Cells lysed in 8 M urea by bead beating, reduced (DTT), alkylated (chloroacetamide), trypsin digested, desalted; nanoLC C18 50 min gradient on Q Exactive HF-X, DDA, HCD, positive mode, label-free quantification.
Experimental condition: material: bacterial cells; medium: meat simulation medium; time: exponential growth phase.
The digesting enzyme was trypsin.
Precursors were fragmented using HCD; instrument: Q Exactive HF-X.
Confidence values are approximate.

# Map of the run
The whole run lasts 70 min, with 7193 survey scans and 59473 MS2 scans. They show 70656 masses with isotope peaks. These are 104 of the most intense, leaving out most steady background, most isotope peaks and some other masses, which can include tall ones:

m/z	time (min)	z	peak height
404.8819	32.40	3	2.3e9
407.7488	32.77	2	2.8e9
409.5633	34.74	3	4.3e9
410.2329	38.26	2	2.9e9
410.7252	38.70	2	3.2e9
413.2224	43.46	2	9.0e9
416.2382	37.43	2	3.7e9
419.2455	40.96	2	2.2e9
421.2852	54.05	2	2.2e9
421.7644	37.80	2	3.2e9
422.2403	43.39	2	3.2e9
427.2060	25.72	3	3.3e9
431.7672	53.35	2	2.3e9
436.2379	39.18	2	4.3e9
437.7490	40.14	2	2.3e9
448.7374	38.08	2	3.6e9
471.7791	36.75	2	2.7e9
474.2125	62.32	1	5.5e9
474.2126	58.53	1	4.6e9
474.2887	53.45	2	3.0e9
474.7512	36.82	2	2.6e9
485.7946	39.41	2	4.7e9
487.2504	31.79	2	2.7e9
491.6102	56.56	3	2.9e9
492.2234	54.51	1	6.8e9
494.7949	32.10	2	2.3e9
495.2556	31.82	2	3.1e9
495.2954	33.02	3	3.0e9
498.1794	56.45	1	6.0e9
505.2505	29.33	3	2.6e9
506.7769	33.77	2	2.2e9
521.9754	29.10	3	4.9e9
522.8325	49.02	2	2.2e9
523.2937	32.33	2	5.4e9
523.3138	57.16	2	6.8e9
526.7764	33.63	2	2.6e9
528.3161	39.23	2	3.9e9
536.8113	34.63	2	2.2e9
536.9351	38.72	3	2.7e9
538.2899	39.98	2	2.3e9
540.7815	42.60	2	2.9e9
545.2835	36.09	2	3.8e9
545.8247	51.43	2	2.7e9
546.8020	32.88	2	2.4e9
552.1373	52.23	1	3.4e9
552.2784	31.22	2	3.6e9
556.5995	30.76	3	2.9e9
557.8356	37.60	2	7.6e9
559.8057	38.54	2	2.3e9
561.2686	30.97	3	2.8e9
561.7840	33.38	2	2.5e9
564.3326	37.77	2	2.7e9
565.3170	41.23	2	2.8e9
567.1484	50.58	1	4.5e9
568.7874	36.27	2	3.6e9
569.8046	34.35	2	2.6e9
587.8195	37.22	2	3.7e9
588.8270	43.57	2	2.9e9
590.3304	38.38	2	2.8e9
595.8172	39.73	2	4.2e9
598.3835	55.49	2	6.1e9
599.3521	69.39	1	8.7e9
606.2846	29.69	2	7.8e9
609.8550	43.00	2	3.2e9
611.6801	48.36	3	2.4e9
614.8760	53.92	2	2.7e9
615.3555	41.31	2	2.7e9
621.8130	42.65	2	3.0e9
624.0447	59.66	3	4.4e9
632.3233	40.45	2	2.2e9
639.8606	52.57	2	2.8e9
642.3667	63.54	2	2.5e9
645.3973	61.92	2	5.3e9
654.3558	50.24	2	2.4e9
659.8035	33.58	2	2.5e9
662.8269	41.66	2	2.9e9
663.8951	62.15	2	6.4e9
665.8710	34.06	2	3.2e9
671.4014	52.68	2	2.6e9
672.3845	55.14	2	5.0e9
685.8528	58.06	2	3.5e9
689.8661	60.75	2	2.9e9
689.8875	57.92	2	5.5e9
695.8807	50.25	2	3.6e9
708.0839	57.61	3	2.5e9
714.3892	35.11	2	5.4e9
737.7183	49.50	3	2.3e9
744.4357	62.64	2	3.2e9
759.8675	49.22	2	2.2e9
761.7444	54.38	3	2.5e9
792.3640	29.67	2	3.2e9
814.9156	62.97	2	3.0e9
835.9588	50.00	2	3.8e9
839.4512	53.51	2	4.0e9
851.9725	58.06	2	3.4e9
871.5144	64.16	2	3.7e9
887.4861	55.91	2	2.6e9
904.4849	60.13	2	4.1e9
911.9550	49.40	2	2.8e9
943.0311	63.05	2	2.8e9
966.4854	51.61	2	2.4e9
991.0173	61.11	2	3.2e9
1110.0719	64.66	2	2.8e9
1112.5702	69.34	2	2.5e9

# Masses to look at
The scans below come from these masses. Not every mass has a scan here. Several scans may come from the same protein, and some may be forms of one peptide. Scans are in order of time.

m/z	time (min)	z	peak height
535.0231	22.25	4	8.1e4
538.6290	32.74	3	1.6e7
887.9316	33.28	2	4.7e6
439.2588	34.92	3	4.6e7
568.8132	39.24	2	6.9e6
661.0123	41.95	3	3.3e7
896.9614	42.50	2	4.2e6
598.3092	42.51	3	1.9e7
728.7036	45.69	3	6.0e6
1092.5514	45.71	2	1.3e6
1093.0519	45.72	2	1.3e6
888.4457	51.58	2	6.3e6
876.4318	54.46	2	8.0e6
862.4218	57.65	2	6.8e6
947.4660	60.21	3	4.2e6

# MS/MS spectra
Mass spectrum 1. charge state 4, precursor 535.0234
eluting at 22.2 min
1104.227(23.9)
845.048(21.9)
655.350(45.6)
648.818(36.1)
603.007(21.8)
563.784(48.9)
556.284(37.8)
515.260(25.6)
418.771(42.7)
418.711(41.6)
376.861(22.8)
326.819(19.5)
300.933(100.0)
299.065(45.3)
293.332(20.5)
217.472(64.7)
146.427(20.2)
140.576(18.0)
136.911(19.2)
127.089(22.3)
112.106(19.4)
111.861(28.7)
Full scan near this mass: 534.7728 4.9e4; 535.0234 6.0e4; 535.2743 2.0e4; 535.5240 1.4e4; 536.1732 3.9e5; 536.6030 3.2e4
Proposed sequence: unidentified

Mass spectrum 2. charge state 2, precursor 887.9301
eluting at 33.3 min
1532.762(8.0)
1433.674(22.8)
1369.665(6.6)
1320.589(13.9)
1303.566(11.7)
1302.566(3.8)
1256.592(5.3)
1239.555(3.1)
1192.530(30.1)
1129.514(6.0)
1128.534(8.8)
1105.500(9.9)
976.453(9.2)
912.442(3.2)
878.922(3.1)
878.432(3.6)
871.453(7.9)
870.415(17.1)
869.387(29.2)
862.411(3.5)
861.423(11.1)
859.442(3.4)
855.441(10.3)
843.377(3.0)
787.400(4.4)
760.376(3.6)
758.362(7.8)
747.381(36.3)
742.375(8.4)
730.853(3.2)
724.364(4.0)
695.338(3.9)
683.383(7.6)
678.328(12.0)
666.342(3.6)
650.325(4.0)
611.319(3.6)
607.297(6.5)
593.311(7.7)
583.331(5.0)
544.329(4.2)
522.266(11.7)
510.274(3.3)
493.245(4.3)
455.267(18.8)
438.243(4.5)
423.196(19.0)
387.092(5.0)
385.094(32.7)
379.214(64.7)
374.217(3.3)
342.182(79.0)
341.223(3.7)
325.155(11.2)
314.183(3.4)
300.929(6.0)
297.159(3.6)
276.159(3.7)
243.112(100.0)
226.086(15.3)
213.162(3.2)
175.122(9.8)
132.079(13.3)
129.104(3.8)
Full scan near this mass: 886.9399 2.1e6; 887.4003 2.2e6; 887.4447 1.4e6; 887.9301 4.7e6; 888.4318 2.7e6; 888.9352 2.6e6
Proposed sequence: NQVLQSEDNPGAVM[Oxidation]EK
Certainty: 99%
From: Insulinase family protein (CKN69_12495, A0A5F0MDD5)
Peak annotations:
b2 243.112
b3 342.182
y7 747.381
y11 1192.530
y13 1433.674
y3 423.196
b4 455.267
b2-NH3 226.086
y12 1320.589
y4 522.266
y12-NH3 1303.566
b3-NH3 325.155
y8 861.423
y10 1105.500
y9 976.453
y11-CH4SO 1128.534
y14-NH3(2+) 758.362
y7-CH4SO 683.383
y12-CH4SO 1256.592
b5 583.331
b4-NH3 438.243
y6 650.325
y1-H2O 129.104
y2 276.159
int QVL 341.223
a3 314.183
int VL 213.162
precursor-H2O(2+) 878.922

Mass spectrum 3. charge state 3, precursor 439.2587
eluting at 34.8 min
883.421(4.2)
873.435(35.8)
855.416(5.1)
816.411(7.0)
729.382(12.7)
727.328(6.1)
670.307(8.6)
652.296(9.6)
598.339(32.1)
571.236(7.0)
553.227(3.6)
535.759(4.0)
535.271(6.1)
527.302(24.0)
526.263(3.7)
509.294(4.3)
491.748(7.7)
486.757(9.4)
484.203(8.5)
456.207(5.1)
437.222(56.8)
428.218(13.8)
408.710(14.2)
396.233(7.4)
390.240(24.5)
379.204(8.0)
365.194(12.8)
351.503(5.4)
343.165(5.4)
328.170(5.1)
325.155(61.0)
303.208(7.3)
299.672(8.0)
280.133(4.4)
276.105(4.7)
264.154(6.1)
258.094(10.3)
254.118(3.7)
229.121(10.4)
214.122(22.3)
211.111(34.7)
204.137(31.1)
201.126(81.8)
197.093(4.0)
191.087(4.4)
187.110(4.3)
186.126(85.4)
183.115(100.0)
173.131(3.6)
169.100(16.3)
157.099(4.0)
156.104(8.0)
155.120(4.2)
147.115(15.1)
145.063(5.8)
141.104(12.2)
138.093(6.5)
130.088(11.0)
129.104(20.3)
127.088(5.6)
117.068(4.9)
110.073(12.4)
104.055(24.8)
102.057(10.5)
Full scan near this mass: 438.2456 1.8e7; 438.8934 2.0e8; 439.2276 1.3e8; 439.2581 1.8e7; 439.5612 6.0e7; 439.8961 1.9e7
Proposed sequence: INEVTKEEIIK
Certainty: 55%
From: Insulinase family protein (CKN69_12495, A0A5F0MDD5), if the peptide is right
Peak annotations:
b2-NH3 211.111
y1 147.115
y1-NH3 130.088

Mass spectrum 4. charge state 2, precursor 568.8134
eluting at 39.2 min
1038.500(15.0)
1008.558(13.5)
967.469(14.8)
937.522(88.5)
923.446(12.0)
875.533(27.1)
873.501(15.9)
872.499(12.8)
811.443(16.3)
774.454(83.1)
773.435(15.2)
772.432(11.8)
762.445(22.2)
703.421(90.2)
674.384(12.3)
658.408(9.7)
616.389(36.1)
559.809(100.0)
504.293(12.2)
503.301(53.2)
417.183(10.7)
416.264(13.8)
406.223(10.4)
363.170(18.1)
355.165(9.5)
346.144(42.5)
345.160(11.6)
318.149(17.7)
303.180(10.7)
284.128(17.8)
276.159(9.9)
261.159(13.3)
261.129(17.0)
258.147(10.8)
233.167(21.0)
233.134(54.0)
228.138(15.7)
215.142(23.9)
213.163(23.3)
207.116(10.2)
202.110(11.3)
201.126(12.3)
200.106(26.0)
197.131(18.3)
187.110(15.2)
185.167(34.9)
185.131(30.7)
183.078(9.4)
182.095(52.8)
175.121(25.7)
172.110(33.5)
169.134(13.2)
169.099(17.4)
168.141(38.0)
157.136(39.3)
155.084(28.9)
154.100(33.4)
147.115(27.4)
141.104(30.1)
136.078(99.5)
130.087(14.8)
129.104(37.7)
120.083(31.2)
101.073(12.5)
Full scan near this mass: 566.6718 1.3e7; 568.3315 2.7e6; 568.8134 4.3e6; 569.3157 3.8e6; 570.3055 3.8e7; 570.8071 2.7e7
Proposed sequence: QAYASLSLQR
Certainty: 99%
From: Insulinase family protein (CKN69_12495, A0A5F0MDD5)
Peak annotations:
precursor-H2O(2+) 559.809
imm(Y) 136.078
y6 703.421
y8 937.522
y7 774.454
y4 503.301
b2-H2O 182.095
b3-NH3 346.144
y5 616.389
a2 172.110
b2 200.106
y1 175.121
b3 363.170
y3 416.264
y9 1008.558
a1 101.073
int SL 201.126
b3-H2O 345.160
b4-NH3 417.183
y2 303.180
b2-NH3 183.078

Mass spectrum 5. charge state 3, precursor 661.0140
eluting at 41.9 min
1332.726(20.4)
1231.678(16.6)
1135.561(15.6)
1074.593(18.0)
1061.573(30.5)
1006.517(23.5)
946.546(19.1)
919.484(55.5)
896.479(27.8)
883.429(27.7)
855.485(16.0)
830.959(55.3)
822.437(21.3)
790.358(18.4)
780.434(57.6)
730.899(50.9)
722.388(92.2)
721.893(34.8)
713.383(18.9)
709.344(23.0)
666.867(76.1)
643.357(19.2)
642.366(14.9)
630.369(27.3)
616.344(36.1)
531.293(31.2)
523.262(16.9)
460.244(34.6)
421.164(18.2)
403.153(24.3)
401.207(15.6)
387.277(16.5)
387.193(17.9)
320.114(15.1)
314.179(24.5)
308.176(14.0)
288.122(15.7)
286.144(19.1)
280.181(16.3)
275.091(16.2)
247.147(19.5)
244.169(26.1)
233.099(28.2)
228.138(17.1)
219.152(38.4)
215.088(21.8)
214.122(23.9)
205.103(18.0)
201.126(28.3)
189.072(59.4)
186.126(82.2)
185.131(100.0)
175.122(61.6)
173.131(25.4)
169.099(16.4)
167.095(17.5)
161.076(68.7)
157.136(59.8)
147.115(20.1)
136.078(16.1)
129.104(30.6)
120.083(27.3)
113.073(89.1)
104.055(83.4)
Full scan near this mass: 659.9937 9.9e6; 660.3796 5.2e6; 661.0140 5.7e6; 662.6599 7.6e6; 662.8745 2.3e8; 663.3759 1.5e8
Proposed sequence: GMMTVQTGIDSTKVEQVR selected as M+1
Certainty: 99%
From: Insulinase family protein (CKN69_12495, A0A5F0MDD5)
Peak annotations:
y13-NH3(2+) 722.388
imm(M) 104.055
y12(2+) 666.867
a2 161.076
y1 175.122
b2 189.072
y14(2+) 780.434
y15(2+) 830.959
y13(2+) 730.899
y11(2+) 616.344
y13-H2O(2+) 721.893
y4 531.293
y9 1061.573
int TV 201.126
int MT 233.099
y16(2+) 896.479
y5 630.369
int TV-CO 173.131
b4-H2O 403.153
int MT-H2O 215.088
y15-NH3(2+) 822.437
y12 1332.726
int GID 286.144
y8 946.546
b4 421.164
int MT-CO 205.103
int TGID 387.193
int VQ 228.138
y11 1231.678
b3 320.114

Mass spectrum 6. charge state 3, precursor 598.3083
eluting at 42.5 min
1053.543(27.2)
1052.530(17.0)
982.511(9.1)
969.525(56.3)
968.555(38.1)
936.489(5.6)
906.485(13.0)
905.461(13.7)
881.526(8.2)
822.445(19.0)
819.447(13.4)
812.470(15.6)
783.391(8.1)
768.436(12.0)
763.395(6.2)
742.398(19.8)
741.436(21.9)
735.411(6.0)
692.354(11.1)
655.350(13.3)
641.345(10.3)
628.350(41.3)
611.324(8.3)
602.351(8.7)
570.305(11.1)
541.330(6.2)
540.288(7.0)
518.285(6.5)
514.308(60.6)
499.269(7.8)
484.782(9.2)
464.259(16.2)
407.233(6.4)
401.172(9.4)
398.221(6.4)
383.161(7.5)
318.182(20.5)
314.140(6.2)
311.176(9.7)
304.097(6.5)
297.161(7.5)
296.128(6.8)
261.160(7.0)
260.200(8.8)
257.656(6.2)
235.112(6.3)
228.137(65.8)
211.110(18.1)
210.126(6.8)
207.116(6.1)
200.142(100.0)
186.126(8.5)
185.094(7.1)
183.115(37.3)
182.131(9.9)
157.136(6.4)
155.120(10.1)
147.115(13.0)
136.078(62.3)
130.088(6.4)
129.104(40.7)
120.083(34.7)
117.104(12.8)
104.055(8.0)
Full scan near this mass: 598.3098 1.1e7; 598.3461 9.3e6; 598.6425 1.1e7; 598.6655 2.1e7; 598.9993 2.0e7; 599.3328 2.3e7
Proposed sequence: QVPSESIFYTAATHNK
Certainty: 99%
From: Insulinase family protein (CKN69_12495, A0A5F0MDD5)
Peak annotations:
a2 200.142
b2 228.137
imm(Y) 136.078
y1-H2O 129.104
imm(F) 120.083
y7 742.398
b2-NH3 211.110
y9 1052.530
y8 905.461
y1 147.115
y5 570.305
y6 641.345
int PSES 401.172
y14(2+) 783.391
y4 499.269
y2 261.160
b2-H2O 210.126
int PSE-H2O 296.128
y3 398.221
y1-NH3 130.088
int PSE 314.140
Likely also present: GKTGVFTGAYAINPVNGK [z=3] - b2 186.126, y3 318.182, y5 514.308, y6 628.350, y7 741.436, y8 812.470, b9 819.447, b10 982.511

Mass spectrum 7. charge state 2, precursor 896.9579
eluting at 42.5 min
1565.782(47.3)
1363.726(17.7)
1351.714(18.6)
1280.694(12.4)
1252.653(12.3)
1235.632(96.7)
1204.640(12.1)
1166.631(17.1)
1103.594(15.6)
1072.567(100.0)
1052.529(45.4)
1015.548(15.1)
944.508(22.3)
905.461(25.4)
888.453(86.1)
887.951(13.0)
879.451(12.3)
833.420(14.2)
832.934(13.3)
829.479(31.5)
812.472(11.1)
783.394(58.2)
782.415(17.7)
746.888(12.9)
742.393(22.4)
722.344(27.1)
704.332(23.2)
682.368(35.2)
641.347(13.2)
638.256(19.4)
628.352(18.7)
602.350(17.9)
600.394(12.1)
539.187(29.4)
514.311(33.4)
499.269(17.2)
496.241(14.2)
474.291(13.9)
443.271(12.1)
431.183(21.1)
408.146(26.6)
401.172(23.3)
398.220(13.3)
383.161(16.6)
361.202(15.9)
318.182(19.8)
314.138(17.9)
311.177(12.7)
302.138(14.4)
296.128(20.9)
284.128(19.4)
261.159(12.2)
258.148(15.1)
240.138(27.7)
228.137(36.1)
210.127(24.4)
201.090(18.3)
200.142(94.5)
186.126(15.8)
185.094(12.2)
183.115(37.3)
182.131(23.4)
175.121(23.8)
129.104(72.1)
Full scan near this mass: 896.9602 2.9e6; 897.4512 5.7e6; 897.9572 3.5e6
The same neutral mass as scan 6, at another charge and at about the same time. The peaks in common include that scan's y2, y3, y4, y6, y7, y8, y9 and y14(2+).
Proposed sequence: QVPSESIFYTAATHNK
Certainty: 99%
From: Insulinase family protein (CKN69_12495, A0A5F0MDD5)
Peak annotations:
y11-NH3 1235.632
a2 200.142
b8 888.453
y1-H2O 129.104
y14(2+) 783.394
y14 1565.782
y9 1052.529
b2 228.137
y8 905.461
b2-H2O 210.127
int PSES 401.172
y7 742.393
int PSE-H2O 296.128
int PSE 314.138
y4 499.269
y15(2+) 832.934
y3 398.220
y6 641.347
precursor-H2O(2+) 887.951
y11 1252.653
y2 261.159

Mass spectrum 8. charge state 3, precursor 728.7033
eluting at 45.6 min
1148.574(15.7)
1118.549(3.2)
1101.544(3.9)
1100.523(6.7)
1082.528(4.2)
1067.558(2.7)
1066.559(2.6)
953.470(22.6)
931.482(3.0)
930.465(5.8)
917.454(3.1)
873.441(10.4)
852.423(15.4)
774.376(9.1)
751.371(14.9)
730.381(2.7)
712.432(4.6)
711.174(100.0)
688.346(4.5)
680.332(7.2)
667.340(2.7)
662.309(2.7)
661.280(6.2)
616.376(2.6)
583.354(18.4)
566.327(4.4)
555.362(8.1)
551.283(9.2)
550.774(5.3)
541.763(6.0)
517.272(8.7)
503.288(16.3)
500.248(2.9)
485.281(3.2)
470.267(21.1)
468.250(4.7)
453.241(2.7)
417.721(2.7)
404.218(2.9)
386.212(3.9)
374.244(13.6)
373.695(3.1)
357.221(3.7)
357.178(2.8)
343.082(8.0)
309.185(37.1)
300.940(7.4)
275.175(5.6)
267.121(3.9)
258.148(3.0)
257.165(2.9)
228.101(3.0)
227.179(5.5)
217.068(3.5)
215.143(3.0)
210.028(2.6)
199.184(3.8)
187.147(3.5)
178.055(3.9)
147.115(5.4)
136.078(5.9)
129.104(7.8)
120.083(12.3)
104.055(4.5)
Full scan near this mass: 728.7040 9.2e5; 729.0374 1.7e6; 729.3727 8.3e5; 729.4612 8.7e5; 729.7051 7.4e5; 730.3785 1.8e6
Proposed sequence: MYTHQLVGSTLTTAEFEQK
Certainty: 99%
From: Insulinase family protein (CKN69_12495, A0A5F0MDD5)
Peak annotations:
y8 953.470
y7 852.423
y6 751.371
imm(F) 120.083
b7 873.441
y4 551.283
b6 774.376
y1-H2O 129.104
y5 680.332
b10-H2O 1100.523
b5 661.280
imm(Y) 136.078
b8 930.465
y2 275.175
y1 147.115
b10-H2O(2+) 550.774
imm(M) 104.055
a2 267.121
y3-H2O 386.212
int LVGS 357.221
b10 1118.549
y2-NH3 258.148
y2-H2O 257.165
b9-H2O(2+) 500.248
y3 404.218
y9 iso1 1067.558
y9 1066.559

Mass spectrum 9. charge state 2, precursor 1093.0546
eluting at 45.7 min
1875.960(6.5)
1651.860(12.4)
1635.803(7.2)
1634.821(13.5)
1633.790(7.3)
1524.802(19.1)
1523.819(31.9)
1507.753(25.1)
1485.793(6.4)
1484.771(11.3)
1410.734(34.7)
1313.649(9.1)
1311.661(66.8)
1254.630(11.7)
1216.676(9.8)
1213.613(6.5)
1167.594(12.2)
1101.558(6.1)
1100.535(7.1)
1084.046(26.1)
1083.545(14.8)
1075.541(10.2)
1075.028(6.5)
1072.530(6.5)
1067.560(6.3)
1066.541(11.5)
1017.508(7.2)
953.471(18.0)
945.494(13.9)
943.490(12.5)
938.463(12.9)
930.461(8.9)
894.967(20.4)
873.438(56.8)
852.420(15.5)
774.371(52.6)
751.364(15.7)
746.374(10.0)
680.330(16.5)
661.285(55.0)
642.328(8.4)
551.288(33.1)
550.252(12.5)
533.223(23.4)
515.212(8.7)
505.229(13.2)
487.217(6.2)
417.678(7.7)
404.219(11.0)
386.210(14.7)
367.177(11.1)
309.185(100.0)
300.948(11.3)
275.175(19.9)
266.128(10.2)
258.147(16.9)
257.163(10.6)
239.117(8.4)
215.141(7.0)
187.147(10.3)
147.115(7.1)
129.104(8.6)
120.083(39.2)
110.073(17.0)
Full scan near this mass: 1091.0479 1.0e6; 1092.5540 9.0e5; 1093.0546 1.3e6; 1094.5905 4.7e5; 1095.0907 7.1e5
Proposed sequence: MYTHQLVGSTLTTAEFEQK selected as M+1
Certainty: 99%
From: Insulinase family protein (CKN69_12495, A0A5F0MDD5)
Peak annotations:
y12 1311.661
b7 873.438
b5 661.285
b6 774.371
imm(F) 120.083
y13 1410.734
y4 551.288
y14 1523.819
precursor-NH3(2+) 1084.046
b4 533.223
y16(2+) 894.967
y2 275.175
y8 953.471
imm(H) 110.073
y2-NH3 258.147
y5 680.330
y6 751.364
y7 852.420
precursor-H2O(2+) 1083.545
y3-H2O 386.210
y17(2+) 945.494
y15-NH3 1634.821
a4 505.229
y15 1651.860
y10 1167.594
y11 1254.630
y9 1066.541
int THQ 367.177
y3 404.219
y2-H2O 257.163
int TL-CO 187.147
int HQ 266.128
a6 746.374
b8 930.461
b4-H2O 515.212
y1-H2O 129.104
int TH 239.117
b15 1633.790
b9 1017.508
b10-H2O 1100.535
y1 147.115
int TL 215.141
b11-H2O 1213.613

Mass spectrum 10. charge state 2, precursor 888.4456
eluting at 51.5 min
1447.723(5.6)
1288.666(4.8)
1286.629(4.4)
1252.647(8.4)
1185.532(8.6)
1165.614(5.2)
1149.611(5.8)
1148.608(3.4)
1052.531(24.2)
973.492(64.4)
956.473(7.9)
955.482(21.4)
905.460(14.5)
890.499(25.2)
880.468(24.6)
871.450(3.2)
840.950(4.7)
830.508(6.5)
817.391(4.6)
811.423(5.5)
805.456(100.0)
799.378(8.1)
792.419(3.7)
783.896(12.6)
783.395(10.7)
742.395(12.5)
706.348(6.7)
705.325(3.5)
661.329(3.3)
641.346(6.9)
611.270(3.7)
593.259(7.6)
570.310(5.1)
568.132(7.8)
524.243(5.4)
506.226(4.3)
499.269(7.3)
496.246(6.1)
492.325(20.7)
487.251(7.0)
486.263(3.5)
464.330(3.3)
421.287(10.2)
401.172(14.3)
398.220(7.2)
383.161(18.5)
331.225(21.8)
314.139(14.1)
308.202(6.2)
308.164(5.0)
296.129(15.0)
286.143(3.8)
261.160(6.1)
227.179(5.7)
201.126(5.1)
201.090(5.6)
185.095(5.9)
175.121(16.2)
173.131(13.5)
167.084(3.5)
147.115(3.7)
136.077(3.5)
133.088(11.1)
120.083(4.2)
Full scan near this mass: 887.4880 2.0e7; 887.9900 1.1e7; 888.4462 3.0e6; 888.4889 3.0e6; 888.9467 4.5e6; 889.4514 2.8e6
Compared with scan 7, this peptide measures about 17.02 Da lighter. Shared peaks include scan 7's y3, y4, y6, y7, y8, y9, y11 and y14(2+).
Proposed sequence: [Gln->pyro-Glu]-QVPSESIFYTAATHNK
Certainty: 99%
From: Insulinase family protein (CKN69_12495, A0A5F0MDD5)
Peak annotations:
y9 1052.531
int PSE-H2O 296.129
y8 905.460
int PSES 401.172
int PSE 314.139
y14(2+) iso1 783.896
y7 742.395
y14(2+) 783.395
y11 1252.647
b6-H2O 593.259
y4 499.269
y3 398.220
y6 641.346
b7-H2O 706.348
y2 261.160
a5 496.246
b5 524.243
y10 1165.614
y5 570.310
b3 308.164
b5-H2O 506.226
imm(F) 120.083
b6 611.270
y1 147.115
imm(Y) 136.077
int PSESIF 661.329

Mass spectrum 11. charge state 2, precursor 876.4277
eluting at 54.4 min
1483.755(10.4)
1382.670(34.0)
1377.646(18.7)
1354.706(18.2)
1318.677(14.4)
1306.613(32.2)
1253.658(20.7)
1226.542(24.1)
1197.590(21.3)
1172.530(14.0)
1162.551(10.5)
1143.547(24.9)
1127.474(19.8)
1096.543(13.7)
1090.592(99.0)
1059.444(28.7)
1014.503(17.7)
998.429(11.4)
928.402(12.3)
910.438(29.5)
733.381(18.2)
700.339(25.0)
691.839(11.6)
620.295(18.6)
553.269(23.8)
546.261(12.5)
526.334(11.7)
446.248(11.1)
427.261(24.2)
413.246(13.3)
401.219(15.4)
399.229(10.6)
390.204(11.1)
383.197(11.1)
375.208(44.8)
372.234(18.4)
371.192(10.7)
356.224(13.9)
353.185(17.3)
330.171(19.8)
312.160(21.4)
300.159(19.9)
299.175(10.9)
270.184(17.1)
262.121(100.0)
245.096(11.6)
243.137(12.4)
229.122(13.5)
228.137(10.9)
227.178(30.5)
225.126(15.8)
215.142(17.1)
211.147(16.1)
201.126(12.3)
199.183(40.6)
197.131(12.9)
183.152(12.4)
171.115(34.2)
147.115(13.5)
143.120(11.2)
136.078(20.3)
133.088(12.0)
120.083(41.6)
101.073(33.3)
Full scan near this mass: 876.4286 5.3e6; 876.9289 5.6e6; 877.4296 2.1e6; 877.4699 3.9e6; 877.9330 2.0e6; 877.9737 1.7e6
Proposed sequence: FNLAYETNVFYQDK
Certainty: 99%
From: Insulinase family protein (CKN69_12495, A0A5F0MDD5)
Peak annotations:
b2 262.121
b3 375.208
imm(F) 120.083
imm(Q) 101.073
y10 1306.613
y5 700.339
y9 1143.547
y4 553.269
imm(Y) 136.078
y11 1377.646
y8 1014.503
y1 147.115
b2-NH3 245.096
y3 390.204
b4 446.248
int NLA 299.175
Likely also present: VAVETYPFILSEEQK [z=2] - b2 171.115, b3 270.184, b4 399.229, y5 620.295, y6 733.381, y9 1090.592, y10 1253.658, y11 1354.706, y12 1483.755

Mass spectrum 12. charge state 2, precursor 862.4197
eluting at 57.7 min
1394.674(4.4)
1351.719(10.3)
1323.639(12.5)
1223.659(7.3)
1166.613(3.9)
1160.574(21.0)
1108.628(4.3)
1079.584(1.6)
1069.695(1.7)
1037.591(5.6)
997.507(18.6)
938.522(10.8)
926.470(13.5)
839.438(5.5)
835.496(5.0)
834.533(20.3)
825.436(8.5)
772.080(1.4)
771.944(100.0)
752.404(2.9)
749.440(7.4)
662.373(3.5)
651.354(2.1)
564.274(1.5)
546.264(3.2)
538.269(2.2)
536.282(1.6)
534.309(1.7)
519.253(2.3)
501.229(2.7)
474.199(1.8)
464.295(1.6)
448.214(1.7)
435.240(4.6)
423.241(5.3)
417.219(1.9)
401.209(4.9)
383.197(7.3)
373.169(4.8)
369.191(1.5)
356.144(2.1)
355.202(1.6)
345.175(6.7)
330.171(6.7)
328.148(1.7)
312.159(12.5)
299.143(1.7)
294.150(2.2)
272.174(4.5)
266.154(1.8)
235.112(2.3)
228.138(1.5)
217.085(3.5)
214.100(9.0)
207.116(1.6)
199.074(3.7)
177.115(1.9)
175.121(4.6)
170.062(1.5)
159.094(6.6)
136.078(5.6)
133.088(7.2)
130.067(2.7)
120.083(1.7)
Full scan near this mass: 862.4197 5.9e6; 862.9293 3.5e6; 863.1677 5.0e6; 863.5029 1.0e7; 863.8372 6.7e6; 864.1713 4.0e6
Proposed sequence: ESLAYYASSTLDTFR
Certainty: 90%
From: Insulinase family protein (CKN69_12495, A0A5F0MDD5)
Peak annotations:
y10 1160.574
y9 997.507
y8 926.470
b3-H2O 312.159
y11 1323.639
b4-H2O 383.197
b3 330.171
imm(Y) 136.078
y7 839.438
y3 423.241
b4 401.209
y1 175.121
y12 1394.674
b2-H2O 199.074
b2 217.085
b5-H2O 546.264
y6 752.404
y4 538.269
y5 651.354
imm(F) 120.083
a5 536.282
b5 564.274

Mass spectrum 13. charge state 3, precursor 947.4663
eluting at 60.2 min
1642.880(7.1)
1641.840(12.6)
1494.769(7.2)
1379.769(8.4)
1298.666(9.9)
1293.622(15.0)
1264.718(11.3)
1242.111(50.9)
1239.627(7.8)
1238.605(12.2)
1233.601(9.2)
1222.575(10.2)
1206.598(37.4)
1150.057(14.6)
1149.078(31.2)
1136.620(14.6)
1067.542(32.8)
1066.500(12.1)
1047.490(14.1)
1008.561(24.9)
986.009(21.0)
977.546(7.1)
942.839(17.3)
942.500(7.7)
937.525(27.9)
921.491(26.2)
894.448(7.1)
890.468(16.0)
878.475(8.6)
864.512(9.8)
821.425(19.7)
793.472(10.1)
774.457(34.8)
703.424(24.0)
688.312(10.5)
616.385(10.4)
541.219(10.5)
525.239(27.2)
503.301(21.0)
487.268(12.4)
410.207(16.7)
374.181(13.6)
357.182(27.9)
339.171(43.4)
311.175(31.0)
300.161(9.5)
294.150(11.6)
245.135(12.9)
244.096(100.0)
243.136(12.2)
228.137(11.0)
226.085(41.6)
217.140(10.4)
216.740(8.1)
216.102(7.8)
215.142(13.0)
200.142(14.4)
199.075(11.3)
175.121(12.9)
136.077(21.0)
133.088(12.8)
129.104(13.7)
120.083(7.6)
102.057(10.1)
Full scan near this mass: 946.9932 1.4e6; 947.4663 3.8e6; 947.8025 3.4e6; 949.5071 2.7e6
Proposed sequence: ENIADYYESIFDDKQAYASLSLQR selected as M+1
Certainty: 99%
From: Insulinase family protein (CKN69_12495, A0A5F0MDD5)
Peak annotations:
b2 244.096
y21(2+) 1242.111
b3-H2O 339.171
b2-H2O 226.085
y20(2+) 1206.598
y7 774.457
y18(2+) 1067.542
y19(2+) 1149.078
b3 357.182
y8 937.525
b5-H2O 525.239
y16(2+) 921.491
y9 1008.561
y6 703.424
imm(Y) 136.077
y4 503.301
y17(2+) 986.009
y14(2+) 821.425
b4-H2O 410.207
y10 1136.620
int NI-CO 200.142
y1 175.121
y14 1641.840
y11 1264.718
int NI 228.137
y5 616.385
a1 102.057
int IAD 300.161
y21-NH3(2+) 1233.601
a2 216.102
imm(F) 120.083
y13 1494.769

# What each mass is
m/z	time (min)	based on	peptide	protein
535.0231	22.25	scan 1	unknown	-
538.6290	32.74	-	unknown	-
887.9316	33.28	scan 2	NQVLQSEDNPGAVM[Oxidation]EK	Insulinase family protein (A0A5F0MDD5)
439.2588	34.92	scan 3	INEVTKEEIIK (uncertain)	Insulinase family protein (A0A5F0MDD5), if the peptide is right
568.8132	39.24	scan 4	QAYASLSLQR	Insulinase family protein (A0A5F0MDD5)
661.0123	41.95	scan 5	GMMTVQTGIDSTKVEQVR selected as M+1	Insulinase family protein (A0A5F0MDD5)
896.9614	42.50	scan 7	QVPSESIFYTAATHNK	Insulinase family protein (A0A5F0MDD5)
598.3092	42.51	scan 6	QVPSESIFYTAATHNK	Insulinase family protein (A0A5F0MDD5)
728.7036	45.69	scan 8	MYTHQLVGSTLTTAEFEQK	Insulinase family protein (A0A5F0MDD5)
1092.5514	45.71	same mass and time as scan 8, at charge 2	MYTHQLVGSTLTTAEFEQK	Insulinase family protein (A0A5F0MDD5)
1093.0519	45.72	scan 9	MYTHQLVGSTLTTAEFEQK selected as M+1	Insulinase family protein (A0A5F0MDD5)
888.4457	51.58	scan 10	[Gln->pyro-Glu]-QVPSESIFYTAATHNK	Insulinase family protein (A0A5F0MDD5)
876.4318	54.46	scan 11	FNLAYETNVFYQDK	Insulinase family protein (A0A5F0MDD5)
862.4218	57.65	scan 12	ESLAYYASSTLDTFR	Insulinase family protein (A0A5F0MDD5)
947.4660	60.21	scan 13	ENIADYYESIFDDKQAYASLSLQR selected as M+1	Insulinase family protein (A0A5F0MDD5)

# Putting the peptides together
- Scans 2, 4, 5, 6, 7, 8, 9, 10, 11, 12 and 13: 8 peptides of Insulinase family protein (CKN69_12495, A0A5F0MDD5). These scans cover residues 135-158, 224-239, 254-267, 295-327 and 356-390 of its 420 residues. Scan 3 may belong here too.